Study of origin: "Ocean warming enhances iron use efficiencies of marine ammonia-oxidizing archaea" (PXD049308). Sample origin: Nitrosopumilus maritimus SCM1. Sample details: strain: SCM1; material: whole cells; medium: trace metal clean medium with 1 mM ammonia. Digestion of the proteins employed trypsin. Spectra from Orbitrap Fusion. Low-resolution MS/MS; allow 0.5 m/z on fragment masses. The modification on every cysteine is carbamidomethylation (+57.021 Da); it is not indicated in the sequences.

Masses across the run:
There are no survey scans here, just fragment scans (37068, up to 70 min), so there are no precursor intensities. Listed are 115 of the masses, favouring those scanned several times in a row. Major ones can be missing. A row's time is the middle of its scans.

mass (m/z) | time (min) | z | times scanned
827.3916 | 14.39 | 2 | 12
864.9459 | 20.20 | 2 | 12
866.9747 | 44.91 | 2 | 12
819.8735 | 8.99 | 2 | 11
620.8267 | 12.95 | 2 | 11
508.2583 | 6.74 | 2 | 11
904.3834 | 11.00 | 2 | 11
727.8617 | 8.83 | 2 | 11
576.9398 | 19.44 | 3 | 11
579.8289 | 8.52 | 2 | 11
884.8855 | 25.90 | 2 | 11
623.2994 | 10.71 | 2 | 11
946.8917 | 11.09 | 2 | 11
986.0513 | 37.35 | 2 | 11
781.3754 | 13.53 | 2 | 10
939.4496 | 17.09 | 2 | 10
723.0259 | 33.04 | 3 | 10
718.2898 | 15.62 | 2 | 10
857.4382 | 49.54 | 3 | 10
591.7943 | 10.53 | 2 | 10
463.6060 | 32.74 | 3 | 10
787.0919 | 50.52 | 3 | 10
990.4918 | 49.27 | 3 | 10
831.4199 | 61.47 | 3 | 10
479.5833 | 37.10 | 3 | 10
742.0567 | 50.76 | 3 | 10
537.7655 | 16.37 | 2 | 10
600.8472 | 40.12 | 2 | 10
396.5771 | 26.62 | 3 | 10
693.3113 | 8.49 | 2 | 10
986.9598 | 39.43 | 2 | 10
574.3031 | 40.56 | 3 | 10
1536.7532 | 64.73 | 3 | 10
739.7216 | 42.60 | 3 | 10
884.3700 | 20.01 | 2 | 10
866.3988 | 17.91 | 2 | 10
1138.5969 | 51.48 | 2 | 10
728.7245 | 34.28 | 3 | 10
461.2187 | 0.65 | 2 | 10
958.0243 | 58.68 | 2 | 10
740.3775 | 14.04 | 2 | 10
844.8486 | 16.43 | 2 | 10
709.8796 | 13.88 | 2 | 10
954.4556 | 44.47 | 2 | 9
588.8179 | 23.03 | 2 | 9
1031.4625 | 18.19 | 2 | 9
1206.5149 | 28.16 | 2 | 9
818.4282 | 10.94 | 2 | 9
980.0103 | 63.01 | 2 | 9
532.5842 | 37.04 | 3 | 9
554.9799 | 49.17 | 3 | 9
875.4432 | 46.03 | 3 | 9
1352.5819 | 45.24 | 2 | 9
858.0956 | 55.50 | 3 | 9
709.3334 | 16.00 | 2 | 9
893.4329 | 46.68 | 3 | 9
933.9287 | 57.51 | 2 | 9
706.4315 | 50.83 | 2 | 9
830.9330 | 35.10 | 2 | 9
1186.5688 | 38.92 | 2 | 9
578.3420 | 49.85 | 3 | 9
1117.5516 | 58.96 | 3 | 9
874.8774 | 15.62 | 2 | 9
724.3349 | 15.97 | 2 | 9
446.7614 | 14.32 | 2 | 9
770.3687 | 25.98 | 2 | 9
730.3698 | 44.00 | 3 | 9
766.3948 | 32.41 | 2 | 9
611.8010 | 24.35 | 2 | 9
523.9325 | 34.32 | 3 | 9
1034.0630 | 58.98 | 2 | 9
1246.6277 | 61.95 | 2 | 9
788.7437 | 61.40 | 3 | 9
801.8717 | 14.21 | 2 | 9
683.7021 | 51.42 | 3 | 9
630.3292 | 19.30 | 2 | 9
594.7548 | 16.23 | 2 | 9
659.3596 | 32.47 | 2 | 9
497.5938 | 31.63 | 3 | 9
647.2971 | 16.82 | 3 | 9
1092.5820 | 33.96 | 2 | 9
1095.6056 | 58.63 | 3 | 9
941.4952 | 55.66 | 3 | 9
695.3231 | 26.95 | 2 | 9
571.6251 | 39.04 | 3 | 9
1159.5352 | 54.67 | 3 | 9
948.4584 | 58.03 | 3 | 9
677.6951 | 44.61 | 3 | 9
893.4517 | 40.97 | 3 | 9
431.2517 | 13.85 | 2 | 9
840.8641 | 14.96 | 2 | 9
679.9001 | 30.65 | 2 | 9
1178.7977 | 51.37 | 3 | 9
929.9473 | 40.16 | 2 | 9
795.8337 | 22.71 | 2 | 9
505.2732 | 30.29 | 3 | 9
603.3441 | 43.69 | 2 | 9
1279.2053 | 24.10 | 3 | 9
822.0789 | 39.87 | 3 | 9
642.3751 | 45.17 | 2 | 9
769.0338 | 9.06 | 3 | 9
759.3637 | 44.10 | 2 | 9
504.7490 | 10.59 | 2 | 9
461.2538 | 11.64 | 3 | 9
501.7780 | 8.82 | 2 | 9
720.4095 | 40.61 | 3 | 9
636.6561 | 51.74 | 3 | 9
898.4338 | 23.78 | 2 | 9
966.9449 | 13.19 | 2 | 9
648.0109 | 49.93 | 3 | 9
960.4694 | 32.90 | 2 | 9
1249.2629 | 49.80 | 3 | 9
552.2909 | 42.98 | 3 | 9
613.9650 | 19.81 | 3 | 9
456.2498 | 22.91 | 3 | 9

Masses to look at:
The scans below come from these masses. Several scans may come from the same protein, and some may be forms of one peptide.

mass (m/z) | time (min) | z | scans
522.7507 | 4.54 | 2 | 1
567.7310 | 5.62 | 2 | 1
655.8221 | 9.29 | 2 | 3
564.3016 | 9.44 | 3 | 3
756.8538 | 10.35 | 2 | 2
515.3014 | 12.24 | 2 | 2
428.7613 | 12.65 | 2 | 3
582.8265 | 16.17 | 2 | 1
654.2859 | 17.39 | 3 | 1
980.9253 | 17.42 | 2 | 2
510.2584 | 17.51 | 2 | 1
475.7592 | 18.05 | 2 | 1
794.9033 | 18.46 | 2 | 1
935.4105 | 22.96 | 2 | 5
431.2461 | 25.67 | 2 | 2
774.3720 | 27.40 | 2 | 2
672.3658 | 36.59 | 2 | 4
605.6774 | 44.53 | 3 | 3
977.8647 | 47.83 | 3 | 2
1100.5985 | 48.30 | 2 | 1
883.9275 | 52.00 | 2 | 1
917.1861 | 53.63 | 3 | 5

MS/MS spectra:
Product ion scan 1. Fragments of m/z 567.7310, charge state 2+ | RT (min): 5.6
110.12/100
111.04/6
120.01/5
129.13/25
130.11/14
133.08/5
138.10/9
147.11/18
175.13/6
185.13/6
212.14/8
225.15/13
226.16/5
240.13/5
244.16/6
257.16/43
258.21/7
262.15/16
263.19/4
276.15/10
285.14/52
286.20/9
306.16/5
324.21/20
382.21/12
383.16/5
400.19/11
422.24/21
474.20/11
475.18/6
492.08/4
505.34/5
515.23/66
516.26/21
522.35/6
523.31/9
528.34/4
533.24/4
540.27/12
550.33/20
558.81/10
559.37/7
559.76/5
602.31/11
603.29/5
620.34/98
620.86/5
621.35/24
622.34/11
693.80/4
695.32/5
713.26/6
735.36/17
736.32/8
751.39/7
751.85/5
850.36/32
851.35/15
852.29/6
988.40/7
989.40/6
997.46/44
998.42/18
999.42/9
First choice: HFDDPTCDK (near certain, 99%)
Protein: Uncharacterized protein (Nmar_1364, A9A2M1)
Ions assigned: 147.11: y1, 262.15: y2, 422.24: y3, 523.31: y4, 620.34: y5, 735.36: y6, 850.36: y7, 997.46: y8, 285.14: b2, 400.19: b3, 515.23: b4, 713.26: b6, 988.40: b8, 129.13: y1-H2O, 244.16: y2-H2O, 505.34: y4-H2O, 602.31: y5-H2O, 382.21: b3-H2O, 695.32: b6-H2O, 257.16: a2, 558.81: p-H2O++, 120.01: imm. F, 516.26: b4 iso1, 736.32: y6 iso1, 851.35: y7 iso1, 989.40: b8 iso1, 998.42: y8 iso1

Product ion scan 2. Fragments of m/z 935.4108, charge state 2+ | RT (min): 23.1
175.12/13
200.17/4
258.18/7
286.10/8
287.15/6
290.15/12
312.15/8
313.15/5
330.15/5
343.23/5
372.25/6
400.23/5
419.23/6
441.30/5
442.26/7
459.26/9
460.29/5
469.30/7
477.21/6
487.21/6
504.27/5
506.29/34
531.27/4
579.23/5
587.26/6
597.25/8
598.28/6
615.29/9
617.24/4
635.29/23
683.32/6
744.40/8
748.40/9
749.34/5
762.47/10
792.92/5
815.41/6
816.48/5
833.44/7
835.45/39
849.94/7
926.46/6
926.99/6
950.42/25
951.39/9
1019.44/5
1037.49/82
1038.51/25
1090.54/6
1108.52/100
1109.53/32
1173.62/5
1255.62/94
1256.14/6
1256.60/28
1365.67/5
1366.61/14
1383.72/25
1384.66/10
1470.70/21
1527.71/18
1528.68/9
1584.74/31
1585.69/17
First choice: DGIGGSQFASDSLESEDR (near certain, 99%)
Protein: Phosphoribosylformylglycinamidine synthase subunit PurL (purL, A9A5G5)
Ions assigned: 175.12: y1, 290.15: y2, 419.23: y3, 506.29: y4, 635.29: y5, 748.40: y6, 835.45: y7, 950.42: y8, 1037.49: y9, 1108.52: y10, 1255.62: y11, 1383.72: y12, 1470.70: y13, 1527.71: y14, 1584.74: y15, 792.92: y15++, 286.10: b3, 343.23: b4, 400.23: b5, 487.21: b6, 615.29: b7, 762.47: b8, 833.44: b9, 617.24: y5-H2O, 1019.44: y9-H2O, 1090.54: y10-H2O, 1365.67: y12-H2O, 1366.61: y12-NH3, 469.30: b6-H2O, 597.25: b7-H2O, 744.40: b8-H2O, 815.41: b9-H2O, 258.18: a3, 372.25: a5, 459.26: a6, 587.26: a7, 926.46: p-H2O++, 749.34: y6 iso1, 951.39: y8 iso1, 1038.51: y9 iso1, 1109.53: y10 iso1, 1384.66: y12 iso1, 1528.68: y14 iso1, 1585.69: y15 iso1

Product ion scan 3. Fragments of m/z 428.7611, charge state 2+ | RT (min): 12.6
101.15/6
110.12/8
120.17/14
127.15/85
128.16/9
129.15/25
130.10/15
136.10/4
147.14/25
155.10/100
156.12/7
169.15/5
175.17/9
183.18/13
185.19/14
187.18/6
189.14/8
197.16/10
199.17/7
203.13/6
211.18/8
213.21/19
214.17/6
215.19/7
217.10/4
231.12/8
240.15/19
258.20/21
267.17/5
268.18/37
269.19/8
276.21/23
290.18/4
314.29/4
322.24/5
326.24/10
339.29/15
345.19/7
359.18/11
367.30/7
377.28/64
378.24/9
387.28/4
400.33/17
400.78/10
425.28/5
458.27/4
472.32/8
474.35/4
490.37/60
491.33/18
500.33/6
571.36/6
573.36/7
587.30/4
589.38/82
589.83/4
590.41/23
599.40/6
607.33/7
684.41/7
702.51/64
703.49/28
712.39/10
First choice: GPLVITEK (near certain, 99%)
Protein: Phosphoribosylformylglycinamidine synthase subunit PurL (purL, A9A5G5)
Ions assigned: 147.14: y1, 276.21: y2, 377.28: y3, 490.37: y4, 589.38: y5, 702.51: y6, 400.33: y7++, 155.10: b2, 268.18: b3, 367.30: b4, 129.15: y1-H2O, 258.20: y2-H2O, 472.32: y4-H2O, 571.36: y5-H2O, 684.41: y6-H2O, 127.15: a2, 240.15: a3, 339.29: a4, 378.24: y3 iso1, 491.33: y4 iso1, 703.49: y6 iso1

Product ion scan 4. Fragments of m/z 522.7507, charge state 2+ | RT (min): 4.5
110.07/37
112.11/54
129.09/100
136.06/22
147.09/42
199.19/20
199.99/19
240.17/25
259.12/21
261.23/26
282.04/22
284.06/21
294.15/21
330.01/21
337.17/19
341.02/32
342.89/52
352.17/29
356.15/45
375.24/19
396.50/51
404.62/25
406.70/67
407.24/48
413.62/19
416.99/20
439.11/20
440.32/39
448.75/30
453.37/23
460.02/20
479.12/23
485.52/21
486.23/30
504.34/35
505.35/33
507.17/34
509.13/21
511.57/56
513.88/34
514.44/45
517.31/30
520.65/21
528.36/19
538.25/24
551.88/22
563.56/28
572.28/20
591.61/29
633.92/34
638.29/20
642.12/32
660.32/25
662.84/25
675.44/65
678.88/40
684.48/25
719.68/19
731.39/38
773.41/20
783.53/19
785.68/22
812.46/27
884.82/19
First choice: MTHHVYEK (near certain, 99%)
Protein: Carbamoyltransferase (Nmar_0127, A9A1Q6)
Ions assigned: 147.09: y1, 439.11: y3, 538.25: y4, 675.44: y5, 812.46: y6, 406.70: y6++, 507.17: b4, 129.09: y1-H2O, 259.12: y2-NH3, 352.17: b3-H2O, 513.88: p-H2O++, 110.07: imm. H, 136.06: imm. Y

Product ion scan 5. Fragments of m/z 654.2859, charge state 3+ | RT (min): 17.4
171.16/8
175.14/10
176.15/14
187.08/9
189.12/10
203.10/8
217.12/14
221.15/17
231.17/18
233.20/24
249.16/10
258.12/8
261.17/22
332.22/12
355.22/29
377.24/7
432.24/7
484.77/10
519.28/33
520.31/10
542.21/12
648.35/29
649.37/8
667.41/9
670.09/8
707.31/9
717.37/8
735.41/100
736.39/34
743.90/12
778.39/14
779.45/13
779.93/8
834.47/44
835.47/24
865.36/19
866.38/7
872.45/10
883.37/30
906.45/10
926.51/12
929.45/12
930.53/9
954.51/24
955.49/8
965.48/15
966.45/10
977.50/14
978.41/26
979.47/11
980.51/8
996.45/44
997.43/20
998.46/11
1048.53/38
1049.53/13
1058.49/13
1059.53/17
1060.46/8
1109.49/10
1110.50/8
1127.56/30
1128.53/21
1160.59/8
First choice: ESGMHPDEIMVSESQER (near certain, 99%)
Protein: Phosphoribosylformylglycinamidine synthase subunit PurL (purL, A9A5G5)
Ions assigned: 175.14: y1, 432.24: y3, 519.28: y4, 648.35: y5, 735.41: y6, 834.47: y7, 965.48: y8, 217.12: b2, 542.21: b5, 883.37: b8, 996.45: b9, 1127.56: b10, 717.37: y6-H2O, 865.36: b8-H2O, 978.41: b9-H2O, 1109.49: b10-H2O, 189.12: a2, 377.24: a4, 520.31: y4 iso1, 649.37: y5 iso1, 736.39: y6 iso1, 835.47: y7 iso1, 866.38: b8-H2O iso1, 966.45: y8 iso1, 979.47: b9-H2O iso1, 997.43: b9 iso1, 1110.50: b10-H2O iso1, 1128.53: b10 iso1

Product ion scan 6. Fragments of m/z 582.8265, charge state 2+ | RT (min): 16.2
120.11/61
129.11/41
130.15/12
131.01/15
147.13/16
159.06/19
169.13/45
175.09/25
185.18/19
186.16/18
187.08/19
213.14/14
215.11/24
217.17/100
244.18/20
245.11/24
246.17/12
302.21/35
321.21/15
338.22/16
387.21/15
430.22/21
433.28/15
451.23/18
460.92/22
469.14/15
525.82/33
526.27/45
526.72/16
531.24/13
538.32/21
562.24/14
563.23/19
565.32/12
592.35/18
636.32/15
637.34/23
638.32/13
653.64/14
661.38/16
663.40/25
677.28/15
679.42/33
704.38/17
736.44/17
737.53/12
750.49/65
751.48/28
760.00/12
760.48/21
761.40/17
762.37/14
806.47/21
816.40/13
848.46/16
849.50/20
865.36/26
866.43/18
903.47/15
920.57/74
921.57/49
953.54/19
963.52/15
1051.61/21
First choice: LMGLASYGKPK (near certain, 99%)
Protein: Carbamoyltransferase (Nmar_0127, A9A1Q6)
Ions assigned: 147.13: y1, 244.18: y2, 592.35: y5, 679.42: y6, 750.49: y7, 920.57: y9, 460.92: y9++, 1051.61: y10, 526.27: y10++, 245.11: b2, 302.21: b3, 736.44: b7, 129.11: y1-H2O, 661.38: y6-H2O, 217.17: a2, 387.21: a4, 903.47: b9-H2O or y9-NH3, 751.48: y7 iso1

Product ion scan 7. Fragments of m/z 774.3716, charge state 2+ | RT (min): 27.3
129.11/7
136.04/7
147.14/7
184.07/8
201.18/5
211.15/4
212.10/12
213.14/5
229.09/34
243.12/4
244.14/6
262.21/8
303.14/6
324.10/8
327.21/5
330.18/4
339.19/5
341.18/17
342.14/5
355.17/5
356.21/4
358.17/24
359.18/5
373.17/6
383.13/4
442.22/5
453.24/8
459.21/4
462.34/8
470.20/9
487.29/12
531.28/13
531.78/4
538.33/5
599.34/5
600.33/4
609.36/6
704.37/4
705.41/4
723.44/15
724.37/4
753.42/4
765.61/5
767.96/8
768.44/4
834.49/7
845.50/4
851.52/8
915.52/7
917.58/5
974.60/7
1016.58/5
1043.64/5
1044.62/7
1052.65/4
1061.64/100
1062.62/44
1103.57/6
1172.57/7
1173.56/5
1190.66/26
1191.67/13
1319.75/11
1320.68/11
First choice: NNEEPLQNFSLDK (near certain, 99%)
Protein: acetate--CoA ligase (Nmar_0866, A9A1C7)
Ions assigned: 147.14: y1, 262.21: y2, 462.34: y4, 609.36: y5, 723.44: y6, 851.52: y7, 1061.64: y9, 531.28: y9++, 1190.66: y10, 1319.75: y11, 229.09: b2, 358.17: b3, 487.29: b4, 129.11: y1-H2O, 244.14: y2-H2O, 834.49: y7-NH3, 1043.64: y9-H2O, 1044.62: y9-NH3, 1172.57: y10-H2O, 211.15: b2-H2O, 212.10: b2-NH3, 341.18: b3-NH3, 470.20: b4-NH3, 201.18: a2, 330.18: a3, 459.21: a4, 765.61: p-H2O++, 359.18: b3 iso1, 724.37: y6 iso1, 1062.62: y9 iso1, 1191.67: y10 iso1, 1320.68: y11 iso1

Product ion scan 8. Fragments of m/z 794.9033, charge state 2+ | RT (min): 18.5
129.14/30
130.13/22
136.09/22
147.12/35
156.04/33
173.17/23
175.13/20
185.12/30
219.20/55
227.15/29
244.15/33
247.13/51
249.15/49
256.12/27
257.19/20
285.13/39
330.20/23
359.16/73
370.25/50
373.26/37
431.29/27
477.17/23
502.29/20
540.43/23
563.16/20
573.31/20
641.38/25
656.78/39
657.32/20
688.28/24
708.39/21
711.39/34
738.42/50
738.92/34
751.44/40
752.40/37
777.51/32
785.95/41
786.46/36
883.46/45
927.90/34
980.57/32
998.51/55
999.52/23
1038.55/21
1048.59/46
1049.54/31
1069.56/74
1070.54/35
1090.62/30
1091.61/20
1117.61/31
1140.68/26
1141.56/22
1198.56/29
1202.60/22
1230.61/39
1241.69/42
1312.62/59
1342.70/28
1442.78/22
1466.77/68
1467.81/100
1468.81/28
First choice: TEQIHYDIGASVQK (very likely, 90%)
Protein: Carbamoyltransferase (Nmar_0127, A9A1Q6)
Ions assigned: 147.12: y1, 980.57: y9, 1117.61: y10, 1230.61: y11, 359.16: b3, 1442.78: b13, 129.14: y1-H2O, 1198.56: b11-NH3, 785.95: p-H2O++, 136.09: imm. Y

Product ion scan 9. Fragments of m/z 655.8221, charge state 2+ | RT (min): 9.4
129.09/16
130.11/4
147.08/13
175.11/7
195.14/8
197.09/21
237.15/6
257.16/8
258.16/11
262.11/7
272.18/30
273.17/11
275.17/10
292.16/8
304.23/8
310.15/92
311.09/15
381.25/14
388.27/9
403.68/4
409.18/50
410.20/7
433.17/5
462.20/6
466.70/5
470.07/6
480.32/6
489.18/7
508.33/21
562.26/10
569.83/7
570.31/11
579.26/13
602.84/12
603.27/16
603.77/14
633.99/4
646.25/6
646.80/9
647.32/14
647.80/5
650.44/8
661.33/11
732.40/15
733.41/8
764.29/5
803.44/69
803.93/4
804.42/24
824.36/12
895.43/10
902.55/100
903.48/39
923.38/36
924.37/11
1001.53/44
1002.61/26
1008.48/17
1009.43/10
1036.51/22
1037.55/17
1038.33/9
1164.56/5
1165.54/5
First choice: DGHVVAAVEEER (near certain, 99%)
Protein: Carbamoyltransferase (Nmar_0127, A9A1Q6)
Ions assigned: 175.11: y1, 304.23: y2, 433.17: y3, 562.26: y4, 661.33: y5, 732.40: y6, 803.44: y7, 902.55: y8, 1001.53: y9, 569.83: y10++, 310.15: b3, 409.18: b4, 508.33: b5, 579.26: b6, 650.44: b7, 292.16: b3-H2O, 381.25: a4, 480.32: a5, 646.80: p-H2O++, 410.20: b4 iso1, 733.41: y6 iso1, 903.48: y8 iso1, 1002.61: y9 iso1

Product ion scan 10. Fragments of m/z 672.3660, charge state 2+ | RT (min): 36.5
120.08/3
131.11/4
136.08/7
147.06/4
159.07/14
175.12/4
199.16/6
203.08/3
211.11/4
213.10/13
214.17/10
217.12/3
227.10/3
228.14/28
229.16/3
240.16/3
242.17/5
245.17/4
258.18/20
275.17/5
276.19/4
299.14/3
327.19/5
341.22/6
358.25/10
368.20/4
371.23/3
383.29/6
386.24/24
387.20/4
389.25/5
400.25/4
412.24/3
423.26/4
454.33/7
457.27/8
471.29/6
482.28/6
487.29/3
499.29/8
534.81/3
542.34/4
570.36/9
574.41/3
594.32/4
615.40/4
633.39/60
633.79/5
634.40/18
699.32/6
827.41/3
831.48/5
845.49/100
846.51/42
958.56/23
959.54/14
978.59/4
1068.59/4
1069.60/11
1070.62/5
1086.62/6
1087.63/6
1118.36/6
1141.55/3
First choice: SAVQIPDPFIEK (near certain, 99%)
Protein: Phosphoribosylformylglycinamidine synthase subunit PurL (purL, A9A5G5)
Ions assigned: 147.06: y1, 276.19: y2, 389.25: y3, 633.39: y5, 845.49: y7, 423.26: y7++, 958.56: y8, 1086.62: y9, 159.07: b2, 258.18: b3, 386.24: b4, 499.29: b5, 371.23: y3-H2O, 615.40: y5-H2O, 827.41: y7-H2O, 1069.60: y9-NH3, 240.16: b3-H2O, 368.20: b4-H2O, 482.28: b5-NH3, 131.11: a2, 358.25: a4, 471.29: a5, 120.08: imm. F, 387.20: b4 iso1, 846.51: y7 iso1, 959.54: y8 iso1, 1070.62: y9-NH3 iso1

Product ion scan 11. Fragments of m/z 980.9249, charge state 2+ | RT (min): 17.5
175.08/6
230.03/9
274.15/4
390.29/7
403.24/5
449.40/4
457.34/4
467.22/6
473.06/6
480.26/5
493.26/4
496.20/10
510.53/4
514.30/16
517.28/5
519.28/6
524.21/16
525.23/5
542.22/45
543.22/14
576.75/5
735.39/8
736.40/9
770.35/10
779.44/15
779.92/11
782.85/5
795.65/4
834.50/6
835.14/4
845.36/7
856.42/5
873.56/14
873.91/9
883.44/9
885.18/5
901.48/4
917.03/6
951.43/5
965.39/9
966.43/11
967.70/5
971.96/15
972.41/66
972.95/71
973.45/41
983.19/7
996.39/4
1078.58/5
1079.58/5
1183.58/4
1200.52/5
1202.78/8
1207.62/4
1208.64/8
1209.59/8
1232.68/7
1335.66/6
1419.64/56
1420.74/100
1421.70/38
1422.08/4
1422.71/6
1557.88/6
The same neutral mass as scan 5, at another charge and at about the same time. Shared peaks include scan 5's b5, b8, b9, y1, y4, y6, y7 and y8.
First choice: ESGMHPDEIMVSESQER (near certain, 99%)
Protein: Phosphoribosylformylglycinamidine synthase subunit PurL (purL, A9A5G5)
Ions assigned: 175.08: y1, 519.28: y4, 735.39: y6, 834.50: y7, 965.39: y8, 1078.58: y9, 1207.62: y10, 1419.64: y12, 274.15: b3, 542.22: b5, 883.44: b8, 996.39: b9, 524.21: b5-H2O, 736.40: b7-H2O, 1208.64: b11-H2O, 514.30: a5, 972.41: p-H2O++, 543.22: b5 iso1, 1209.59: b11-H2O iso1

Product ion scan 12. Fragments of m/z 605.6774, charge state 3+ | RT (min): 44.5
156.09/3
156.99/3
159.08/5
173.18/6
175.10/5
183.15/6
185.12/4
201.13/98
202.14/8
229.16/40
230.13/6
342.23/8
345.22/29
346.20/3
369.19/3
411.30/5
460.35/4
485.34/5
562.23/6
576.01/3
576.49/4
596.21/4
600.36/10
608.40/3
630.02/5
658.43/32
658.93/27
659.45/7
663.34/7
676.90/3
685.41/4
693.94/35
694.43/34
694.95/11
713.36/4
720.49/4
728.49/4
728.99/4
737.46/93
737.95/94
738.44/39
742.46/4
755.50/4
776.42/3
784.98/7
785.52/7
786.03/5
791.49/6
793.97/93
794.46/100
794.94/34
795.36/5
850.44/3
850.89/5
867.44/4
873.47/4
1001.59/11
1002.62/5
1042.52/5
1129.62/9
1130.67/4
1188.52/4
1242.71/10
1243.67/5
First choice: DILSAGTRPIAIFDGLR (near certain, 99%)
Protein: Phosphoribosylformylglycinamidine synthase subunit PurL (purL, A9A5G5)
Ions assigned: 175.10: y1, 345.22: y3, 173.18: y3++, 460.35: y4, 720.49: y6, 791.49: y7, 1001.59: y9, 630.02: y11++, 693.94: y13++, 737.46: y14++, 793.97: y15++, 850.44: y16++, 229.16: b2, 342.23: b3, 411.30: b4-H2O, 201.13: a2, 658.43: y12++ or b7, 1002.62: y9 iso1

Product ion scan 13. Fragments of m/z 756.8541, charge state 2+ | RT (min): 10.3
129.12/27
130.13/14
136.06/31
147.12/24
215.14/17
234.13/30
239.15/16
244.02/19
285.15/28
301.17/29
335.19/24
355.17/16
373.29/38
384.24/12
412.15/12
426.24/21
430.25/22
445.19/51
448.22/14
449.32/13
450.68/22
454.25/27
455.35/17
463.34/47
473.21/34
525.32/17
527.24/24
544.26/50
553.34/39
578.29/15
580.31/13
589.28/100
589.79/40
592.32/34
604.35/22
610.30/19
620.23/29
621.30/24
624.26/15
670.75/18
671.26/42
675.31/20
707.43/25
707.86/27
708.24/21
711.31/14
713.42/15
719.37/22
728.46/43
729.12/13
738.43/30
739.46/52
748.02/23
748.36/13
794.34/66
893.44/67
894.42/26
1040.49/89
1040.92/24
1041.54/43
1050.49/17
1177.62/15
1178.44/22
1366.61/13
First choice: TAYHFVSEDGATSK (near certain, 99%)
Protein: acetate--CoA ligase (Nmar_0866, A9A1C7)
Ions assigned: 147.12: y1, 234.13: y2, 335.19: y3, 463.34: y5, 578.29: y6, 707.43: y7, 794.34: y8, 893.44: y9, 1040.49: y10, 1177.62: y11, 589.28: y11++, 671.26: y12++, 473.21: b4, 620.23: b5, 719.37: b6, 1050.49: b9, 1178.44: b11, 1366.61: b13, 129.12: y1-H2O, 592.32: a5, 445.19: a4 or y5-H2O, 748.02: p-H2O++, 136.06: imm. Y, 894.42: y9 iso1

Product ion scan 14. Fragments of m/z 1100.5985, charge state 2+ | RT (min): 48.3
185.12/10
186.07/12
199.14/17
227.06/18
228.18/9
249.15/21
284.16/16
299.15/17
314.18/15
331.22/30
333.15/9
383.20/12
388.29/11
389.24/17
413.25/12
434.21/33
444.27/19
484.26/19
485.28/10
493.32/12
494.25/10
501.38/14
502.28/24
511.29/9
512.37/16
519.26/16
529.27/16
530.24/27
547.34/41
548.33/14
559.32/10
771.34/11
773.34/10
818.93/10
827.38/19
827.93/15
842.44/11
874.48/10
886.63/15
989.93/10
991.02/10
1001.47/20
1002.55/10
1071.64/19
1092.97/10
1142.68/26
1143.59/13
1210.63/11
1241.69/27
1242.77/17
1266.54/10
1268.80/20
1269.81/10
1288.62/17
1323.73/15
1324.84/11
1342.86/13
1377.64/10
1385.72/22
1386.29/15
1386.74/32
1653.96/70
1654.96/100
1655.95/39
First choice: TFANLPTDVVANATLLDLPSK (near certain, 99%)
Protein: Phosphoribosylformylglycinamidine synthase subunit PurL (purL, A9A5G5)
Ions assigned: 331.22: y3, 444.27: y4, 559.32: y5, 886.63: y8, 1071.64: y10, 1142.68: y11, 1241.69: y12, 1653.96: y16, 827.38: y16++, 249.15: b2, 434.21: b4, 547.34: b5, 314.18: y3-NH3, 1323.73: y13-NH3, 529.27: b5-H2O, 530.24: b5-NH3, 842.44: b8-H2O, 519.26: a5, 548.33: b5 iso1, 1143.59: y11 iso1, 1242.77: y12 iso1, 1324.84: y13-NH3 iso1

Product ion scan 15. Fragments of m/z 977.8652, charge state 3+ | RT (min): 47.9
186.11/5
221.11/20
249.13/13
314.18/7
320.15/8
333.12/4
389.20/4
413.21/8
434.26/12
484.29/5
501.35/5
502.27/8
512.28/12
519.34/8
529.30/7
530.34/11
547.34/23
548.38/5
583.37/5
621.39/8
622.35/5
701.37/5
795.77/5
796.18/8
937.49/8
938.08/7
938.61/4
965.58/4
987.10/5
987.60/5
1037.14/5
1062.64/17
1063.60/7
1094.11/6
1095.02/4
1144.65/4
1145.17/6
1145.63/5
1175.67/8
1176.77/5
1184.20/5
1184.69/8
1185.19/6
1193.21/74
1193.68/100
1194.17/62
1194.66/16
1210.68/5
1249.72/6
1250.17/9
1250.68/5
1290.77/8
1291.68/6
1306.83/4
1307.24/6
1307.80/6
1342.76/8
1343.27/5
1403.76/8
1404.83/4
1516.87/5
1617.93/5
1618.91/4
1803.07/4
Compared with scan 14, this peptide measures about 731.39 Da heavier. Recurring here: scan 14's b2, b4 and b5. Shifted by that mass: that scan's y3 to 1062.64 (y9 here), y4 to 1175.67 (y10 here), y5 to 1290.77 (y11 here), y8 to 1617.93 (y14 here), y10 to 1803.07 (y16 here).
First choice: TFANLPTDVVANATLLDLPSKEPTYLK (near certain, 99%)
Protein: Phosphoribosylformylglycinamidine synthase subunit PurL (purL, A9A5G5)
Ions assigned: 621.39: y5, 965.58: y8, 1062.64: y9, 1175.67: y10, 1290.77: y11, 1403.76: y12, 1516.87: y13, 1617.93: y14, 1803.07: y16, 937.49: y17++, 987.10: y18++, 1094.11: y20++, 1144.65: y21++, 1193.21: y22++, 796.18: y22+++, 1250.17: y23++, 1306.83: y24++, 249.13: b2, 320.15: b3, 434.26: b4, 547.34: b5, 1184.20: y22-H2O++, 529.30: b5-H2O, 530.34: b5-NH3, 221.11: a2, 519.34: a5, 548.38: b5 iso1, 1063.60: y9 iso1, 1176.77: y10 iso1, 1291.68: y11 iso1, 1404.83: y12 iso1, 1618.91: y14 iso1

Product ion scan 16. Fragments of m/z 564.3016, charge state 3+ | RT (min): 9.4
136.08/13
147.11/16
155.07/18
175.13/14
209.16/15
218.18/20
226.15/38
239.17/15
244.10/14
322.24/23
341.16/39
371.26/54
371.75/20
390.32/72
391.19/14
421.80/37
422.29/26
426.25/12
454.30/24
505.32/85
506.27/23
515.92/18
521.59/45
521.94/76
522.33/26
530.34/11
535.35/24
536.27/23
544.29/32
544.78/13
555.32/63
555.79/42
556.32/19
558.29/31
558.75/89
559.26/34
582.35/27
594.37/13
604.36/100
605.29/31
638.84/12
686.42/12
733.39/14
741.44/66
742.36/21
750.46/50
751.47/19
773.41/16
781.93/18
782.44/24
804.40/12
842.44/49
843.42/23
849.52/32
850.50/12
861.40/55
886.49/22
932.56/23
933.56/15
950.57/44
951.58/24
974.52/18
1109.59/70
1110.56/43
First choice: KPQDIPAVTHVDGTGR (near certain, 99%)
Protein: Carbamoyltransferase (Nmar_0127, A9A1Q6)
Ions assigned: 175.13: y1, 390.32: y4, 505.32: y5, 604.36: y6, 741.44: y7, 842.44: y8, 421.80: y8++, 1109.59: y11, 555.32: y11++, 781.93: y15++, 521.94: y15+++, 226.15: b2, 582.35: b5, 750.46: b7, 849.52: b8, 950.57: b9, 544.29: b10++, 209.16: b2-NH3, 932.56: b9-H2O, 535.35: b10-H2O++, 733.39: y14++ or b7-NH3, 558.29: p-H2O+++, 391.19: y4 iso1, 506.27: y5 iso1, 605.29: y6 iso1, 742.36: y7 iso1, 751.47: b7 iso1, 843.42: y8 iso1, 850.50: b8 iso1, 933.56: b9-H2O iso1, 951.58: b9 iso1, 1110.56: y11 iso1

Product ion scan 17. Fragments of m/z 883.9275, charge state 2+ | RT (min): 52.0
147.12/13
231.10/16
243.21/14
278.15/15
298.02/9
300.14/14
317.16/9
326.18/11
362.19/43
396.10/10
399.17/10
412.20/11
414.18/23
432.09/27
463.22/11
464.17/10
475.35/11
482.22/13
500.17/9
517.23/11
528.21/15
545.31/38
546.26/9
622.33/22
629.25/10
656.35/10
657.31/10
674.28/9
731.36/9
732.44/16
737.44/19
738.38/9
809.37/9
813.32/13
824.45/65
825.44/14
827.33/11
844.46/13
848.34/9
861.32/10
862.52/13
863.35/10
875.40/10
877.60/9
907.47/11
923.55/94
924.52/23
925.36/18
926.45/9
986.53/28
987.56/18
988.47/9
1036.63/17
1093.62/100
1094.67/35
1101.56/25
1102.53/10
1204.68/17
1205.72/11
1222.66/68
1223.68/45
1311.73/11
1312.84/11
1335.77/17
First choice: DDSNLEGIVSDFISQK (near certain, 99%)
Protein: acetate--CoA ligase (Nmar_0866, A9A1C7)
Ions assigned: 147.12: y1, 362.19: y3, 475.35: y4, 622.33: y5, 737.44: y6, 824.45: y7, 923.55: y8, 1036.63: y9, 1093.62: y10, 1222.66: y11, 1335.77: y12, 231.10: b2, 432.09: b4, 545.31: b5, 674.28: b6, 731.36: b7, 844.46: b8, 1204.68: y11-H2O, 300.14: b3-H2O, 414.18: b4-H2O, 528.21: b5-NH3, 656.35: b6-H2O, 827.33: b8-NH3, 517.23: a5, 546.26: b5 iso1, 738.38: y6 iso1, 825.44: y7 iso1, 924.52: y8 iso1, 1094.67: y10 iso1, 1205.72: y11-H2O iso1, 1223.68: y11 iso1

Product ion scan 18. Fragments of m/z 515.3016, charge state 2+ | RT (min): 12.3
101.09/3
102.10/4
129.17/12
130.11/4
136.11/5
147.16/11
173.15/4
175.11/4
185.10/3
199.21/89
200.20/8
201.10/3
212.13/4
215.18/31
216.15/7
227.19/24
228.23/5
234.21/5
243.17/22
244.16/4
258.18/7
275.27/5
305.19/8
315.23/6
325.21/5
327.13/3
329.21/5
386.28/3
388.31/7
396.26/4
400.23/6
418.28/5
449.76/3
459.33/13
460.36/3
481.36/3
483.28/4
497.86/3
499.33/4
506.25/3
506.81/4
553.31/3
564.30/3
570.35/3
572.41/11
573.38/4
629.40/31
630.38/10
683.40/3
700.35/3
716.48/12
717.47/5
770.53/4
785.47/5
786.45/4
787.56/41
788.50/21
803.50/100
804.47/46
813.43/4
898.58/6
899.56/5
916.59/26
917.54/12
First choice: LLSSPNIASK (near certain, 99%)
Protein: Phosphoribosylformylglycinamidine synthase subunit PurL (purL, A9A5G5)
Ions assigned: 147.16: y1, 234.21: y2, 305.19: y3, 418.28: y4, 629.40: y6, 315.23: y6++, 716.48: y7, 803.50: y8, 916.59: y9, 227.19: b2, 129.17: y1-H2O, 400.23: y4-H2O, 785.47: y8-H2O, 898.58: y9-H2O, 199.21: a2, 630.38: y6 iso1, 717.47: y7 iso1, 804.47: y8 iso1, 917.54: y9 iso1

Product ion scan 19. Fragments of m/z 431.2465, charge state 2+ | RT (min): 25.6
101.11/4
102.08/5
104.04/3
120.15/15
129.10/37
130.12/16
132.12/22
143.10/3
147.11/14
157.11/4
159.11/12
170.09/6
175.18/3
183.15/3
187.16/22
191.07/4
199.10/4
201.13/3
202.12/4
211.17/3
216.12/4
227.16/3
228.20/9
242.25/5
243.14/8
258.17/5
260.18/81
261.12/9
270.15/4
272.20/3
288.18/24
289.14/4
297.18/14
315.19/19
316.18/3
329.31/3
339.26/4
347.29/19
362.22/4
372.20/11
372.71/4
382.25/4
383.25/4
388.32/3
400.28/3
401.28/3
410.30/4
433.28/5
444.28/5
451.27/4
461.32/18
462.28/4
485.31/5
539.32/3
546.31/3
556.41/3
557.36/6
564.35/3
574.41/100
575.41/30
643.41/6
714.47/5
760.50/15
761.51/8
First choice: TWLNSLK (near certain, 99%)
Protein: Phosphoribosylformylglycinamidine synthase subunit PurL (purL, A9A5G5)
Ions assigned: 147.11: y1, 347.29: y3, 461.32: y4, 574.41: y5, 760.50: y6, 288.18: b2, 401.28: b3, 129.10: y1-H2O, 242.25: y2-H2O, 243.14: y2-NH3, 329.31: y3-H2O, 444.28: y4-NH3, 556.41: y5-H2O, 557.36: y5-NH3, 270.15: b2-H2O, 383.25: b3-H2O, 260.18: a2 or y2, 159.11: imm. W, 462.28: y4 iso1, 575.41: y5 iso1, 761.51: y6 iso1

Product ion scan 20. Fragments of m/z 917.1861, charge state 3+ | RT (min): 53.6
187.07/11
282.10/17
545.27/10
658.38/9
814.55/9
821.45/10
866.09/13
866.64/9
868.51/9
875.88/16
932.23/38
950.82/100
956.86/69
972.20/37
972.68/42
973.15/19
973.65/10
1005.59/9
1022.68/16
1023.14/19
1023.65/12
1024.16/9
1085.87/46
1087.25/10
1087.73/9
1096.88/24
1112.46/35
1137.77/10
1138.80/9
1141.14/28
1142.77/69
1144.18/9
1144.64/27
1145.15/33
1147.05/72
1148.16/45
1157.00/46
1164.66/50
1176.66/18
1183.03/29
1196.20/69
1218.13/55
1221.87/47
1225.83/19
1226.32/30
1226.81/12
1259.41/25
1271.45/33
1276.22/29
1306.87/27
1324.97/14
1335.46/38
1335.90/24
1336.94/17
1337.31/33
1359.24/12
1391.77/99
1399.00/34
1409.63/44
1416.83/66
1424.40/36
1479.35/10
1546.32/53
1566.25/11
First choice: VSLYNETPDGPIKPTPLIGVLGLIDK (very likely, 90%)
Protein: Phosphoribosylformylglycinamidine synthase subunit PurL (purL, A9A5G5)
Ions assigned: 545.27: y5, 658.38: y6, 814.55: y8, 1137.77: y11, 1335.90: y13, 866.09: y17++, 972.20: y19++, 1087.25: y21++, 1144.64: y22++, 1225.83: y23++, 187.07: b2, 282.10: b3-H2O, 1022.68: y20++ or y10-H2O, 1138.80: y11 iso1, 1336.94: y13 iso1

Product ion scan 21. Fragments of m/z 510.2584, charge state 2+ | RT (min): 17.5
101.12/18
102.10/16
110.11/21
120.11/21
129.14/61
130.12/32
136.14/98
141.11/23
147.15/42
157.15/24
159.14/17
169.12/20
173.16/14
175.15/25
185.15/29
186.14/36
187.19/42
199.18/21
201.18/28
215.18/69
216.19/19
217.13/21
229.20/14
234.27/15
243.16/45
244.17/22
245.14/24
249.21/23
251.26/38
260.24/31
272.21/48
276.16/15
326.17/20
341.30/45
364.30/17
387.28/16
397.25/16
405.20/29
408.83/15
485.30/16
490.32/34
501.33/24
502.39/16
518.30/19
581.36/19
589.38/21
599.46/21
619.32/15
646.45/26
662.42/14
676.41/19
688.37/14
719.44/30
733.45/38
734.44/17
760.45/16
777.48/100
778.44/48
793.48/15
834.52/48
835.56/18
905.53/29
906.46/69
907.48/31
First choice: LECDELLK (near certain, 99%)
Protein: Carbamoyltransferase (Nmar_0127, A9A1Q6)
Ions assigned: 147.15: y1, 260.24: y2, 502.39: y4, 777.48: y6, 906.46: y7, 243.16: b2, 518.30: b4, 129.14: y1-H2O, 485.30: y4-NH3, 215.18: a2, 760.45: b6 or y6-NH3, 501.33: p-H2O++, 778.44: y6 iso1, 907.48: y7 iso1

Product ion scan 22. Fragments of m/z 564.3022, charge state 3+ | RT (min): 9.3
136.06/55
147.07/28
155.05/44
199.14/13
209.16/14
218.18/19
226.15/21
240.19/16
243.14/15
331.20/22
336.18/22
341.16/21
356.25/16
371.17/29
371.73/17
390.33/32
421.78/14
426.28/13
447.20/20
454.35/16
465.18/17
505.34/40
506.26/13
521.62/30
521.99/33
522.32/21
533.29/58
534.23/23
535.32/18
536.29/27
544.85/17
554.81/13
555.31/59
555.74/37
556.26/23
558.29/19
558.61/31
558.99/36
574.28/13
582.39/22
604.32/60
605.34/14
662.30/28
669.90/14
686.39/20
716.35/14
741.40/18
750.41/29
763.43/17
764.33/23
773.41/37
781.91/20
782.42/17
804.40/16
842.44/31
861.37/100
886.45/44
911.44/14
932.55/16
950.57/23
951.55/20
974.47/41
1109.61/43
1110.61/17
Same precursor as scan 16 and at about the same time. Recurring here: that scan's y6, y7, y8, y8++, y11, y11++, y15++ and y15+++.
First choice: KPQDIPAVTHVDGTGR (near certain, 99%)
Protein: Carbamoyltransferase (Nmar_0127, A9A1Q6)
Ions assigned: 390.33: y4, 505.34: y5, 604.32: y6, 741.40: y7, 842.44: y8, 421.78: y8++, 1109.61: y11, 555.31: y11++, 781.91: y15++, 521.99: y15+++, 226.15: b2, 582.39: b5, 750.41: b7, 950.57: b9, 209.16: b2-NH3, 336.18: b3-H2O, 932.55: b9-H2O, 558.61: p-H2O+++, 506.26: y5 iso1, 605.34: y6 iso1, 1110.61: y11 iso1

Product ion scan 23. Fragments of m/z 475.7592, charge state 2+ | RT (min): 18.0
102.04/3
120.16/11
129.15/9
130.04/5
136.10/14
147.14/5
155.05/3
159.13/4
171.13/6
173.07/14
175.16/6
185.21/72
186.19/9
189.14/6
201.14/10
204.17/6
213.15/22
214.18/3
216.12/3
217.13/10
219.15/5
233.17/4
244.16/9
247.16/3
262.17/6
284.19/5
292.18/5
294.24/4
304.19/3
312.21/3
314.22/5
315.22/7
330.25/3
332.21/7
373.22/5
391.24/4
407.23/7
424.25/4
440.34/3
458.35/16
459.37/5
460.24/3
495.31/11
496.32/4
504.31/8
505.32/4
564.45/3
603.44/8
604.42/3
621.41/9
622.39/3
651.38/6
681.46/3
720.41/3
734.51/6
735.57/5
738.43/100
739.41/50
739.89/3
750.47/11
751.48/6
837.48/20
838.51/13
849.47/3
First choice: IVGWYQGK (near certain, 99%)
Protein: Carbamoyltransferase (Nmar_0127, A9A1Q6)
Ions assigned: 147.14: y1, 204.17: y2, 332.21: y3, 495.31: y4, 681.46: y5, 738.43: y6, 837.48: y7, 213.15: b2, 129.15: y1-H2O, 314.22: y3-H2O, 315.22: y3-NH3, 720.41: y6-H2O, 185.21: a2, 136.10: imm. Y, 159.13: imm. W, 496.32: y4 iso1, 739.41: y6 iso1, 838.51: y7 iso1

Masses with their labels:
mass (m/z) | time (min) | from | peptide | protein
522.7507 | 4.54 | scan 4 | MTHHVYEK | Carbamoyltransferase (A9A1Q6)
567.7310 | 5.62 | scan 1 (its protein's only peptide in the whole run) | HFDDPTCDK | Uncharacterized protein (A9A2M1) (rests on one peptide)
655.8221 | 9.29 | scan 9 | DGHVVAAVEEER | Carbamoyltransferase (A9A1Q6)
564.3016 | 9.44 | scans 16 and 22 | KPQDIPAVTHVDGTGR | Carbamoyltransferase (A9A1Q6)
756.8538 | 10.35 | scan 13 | TAYHFVSEDGATSK | acetate--CoA ligase (A9A1C7)
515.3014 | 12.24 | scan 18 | LLSSPNIASK | purL
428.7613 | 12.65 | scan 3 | GPLVITEK | purL
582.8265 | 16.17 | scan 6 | LMGLASYGKPK | Carbamoyltransferase (A9A1Q6)
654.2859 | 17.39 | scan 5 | ESGMHPDEIMVSESQER | purL
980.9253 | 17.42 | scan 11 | ESGMHPDEIMVSESQER | purL
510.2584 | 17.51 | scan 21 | LECDELLK | Carbamoyltransferase (A9A1Q6)
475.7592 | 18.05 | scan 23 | IVGWYQGK | Carbamoyltransferase (A9A1Q6)
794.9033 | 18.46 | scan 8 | TEQIHYDIGASVQK | Carbamoyltransferase (A9A1Q6)
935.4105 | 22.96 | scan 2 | DGIGGSQFASDSLESEDR | purL
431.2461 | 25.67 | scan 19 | TWLNSLK | purL
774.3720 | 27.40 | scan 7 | NNEEPLQNFSLDK | acetate--CoA ligase (A9A1C7)
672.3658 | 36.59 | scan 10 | SAVQIPDPFIEK | purL
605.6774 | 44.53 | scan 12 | DILSAGTRPIAIFDGLR | purL
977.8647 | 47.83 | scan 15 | TFANLPTDVVANATLLDLPSKEPTYLK | purL
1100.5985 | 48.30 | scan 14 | TFANLPTDVVANATLLDLPSK | purL
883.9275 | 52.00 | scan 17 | DDSNLEGIVSDFISQK | acetate--CoA ligase (A9A1C7)
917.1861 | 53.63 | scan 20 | VSLYNETPDGPIKPTPLIGVLGLIDK | purL

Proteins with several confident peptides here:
- Scans 2, 3, 5, 10, 11, 12, 14, 15, 18, 19 and 20: 10 peptides of Phosphoribosylformylglycinamidine synthase subunit PurL (purL, A9A5G5). These scans cover residues 51-58, 102-118, 201-230, 282-298, 342-368, 389-398, 513-538 and 709-715 of its 721 residues.
- Scans 4, 6, 8, 9, 16, 21, 22 and 23: 7 peptides of Carbamoyltransferase (Nmar_0127, A9A1Q6). These scans cover residues 20-31, 200-210, 263-276, 285-292, 390-397, 408-415 and 484-499 of its 567 residues.
- Scans 7, 13 and 17: 3 peptides of acetate--CoA ligase (Nmar_0866, A9A1C7). These scans cover residues 99-112, 369-381 and 569-584 of its 641 residues.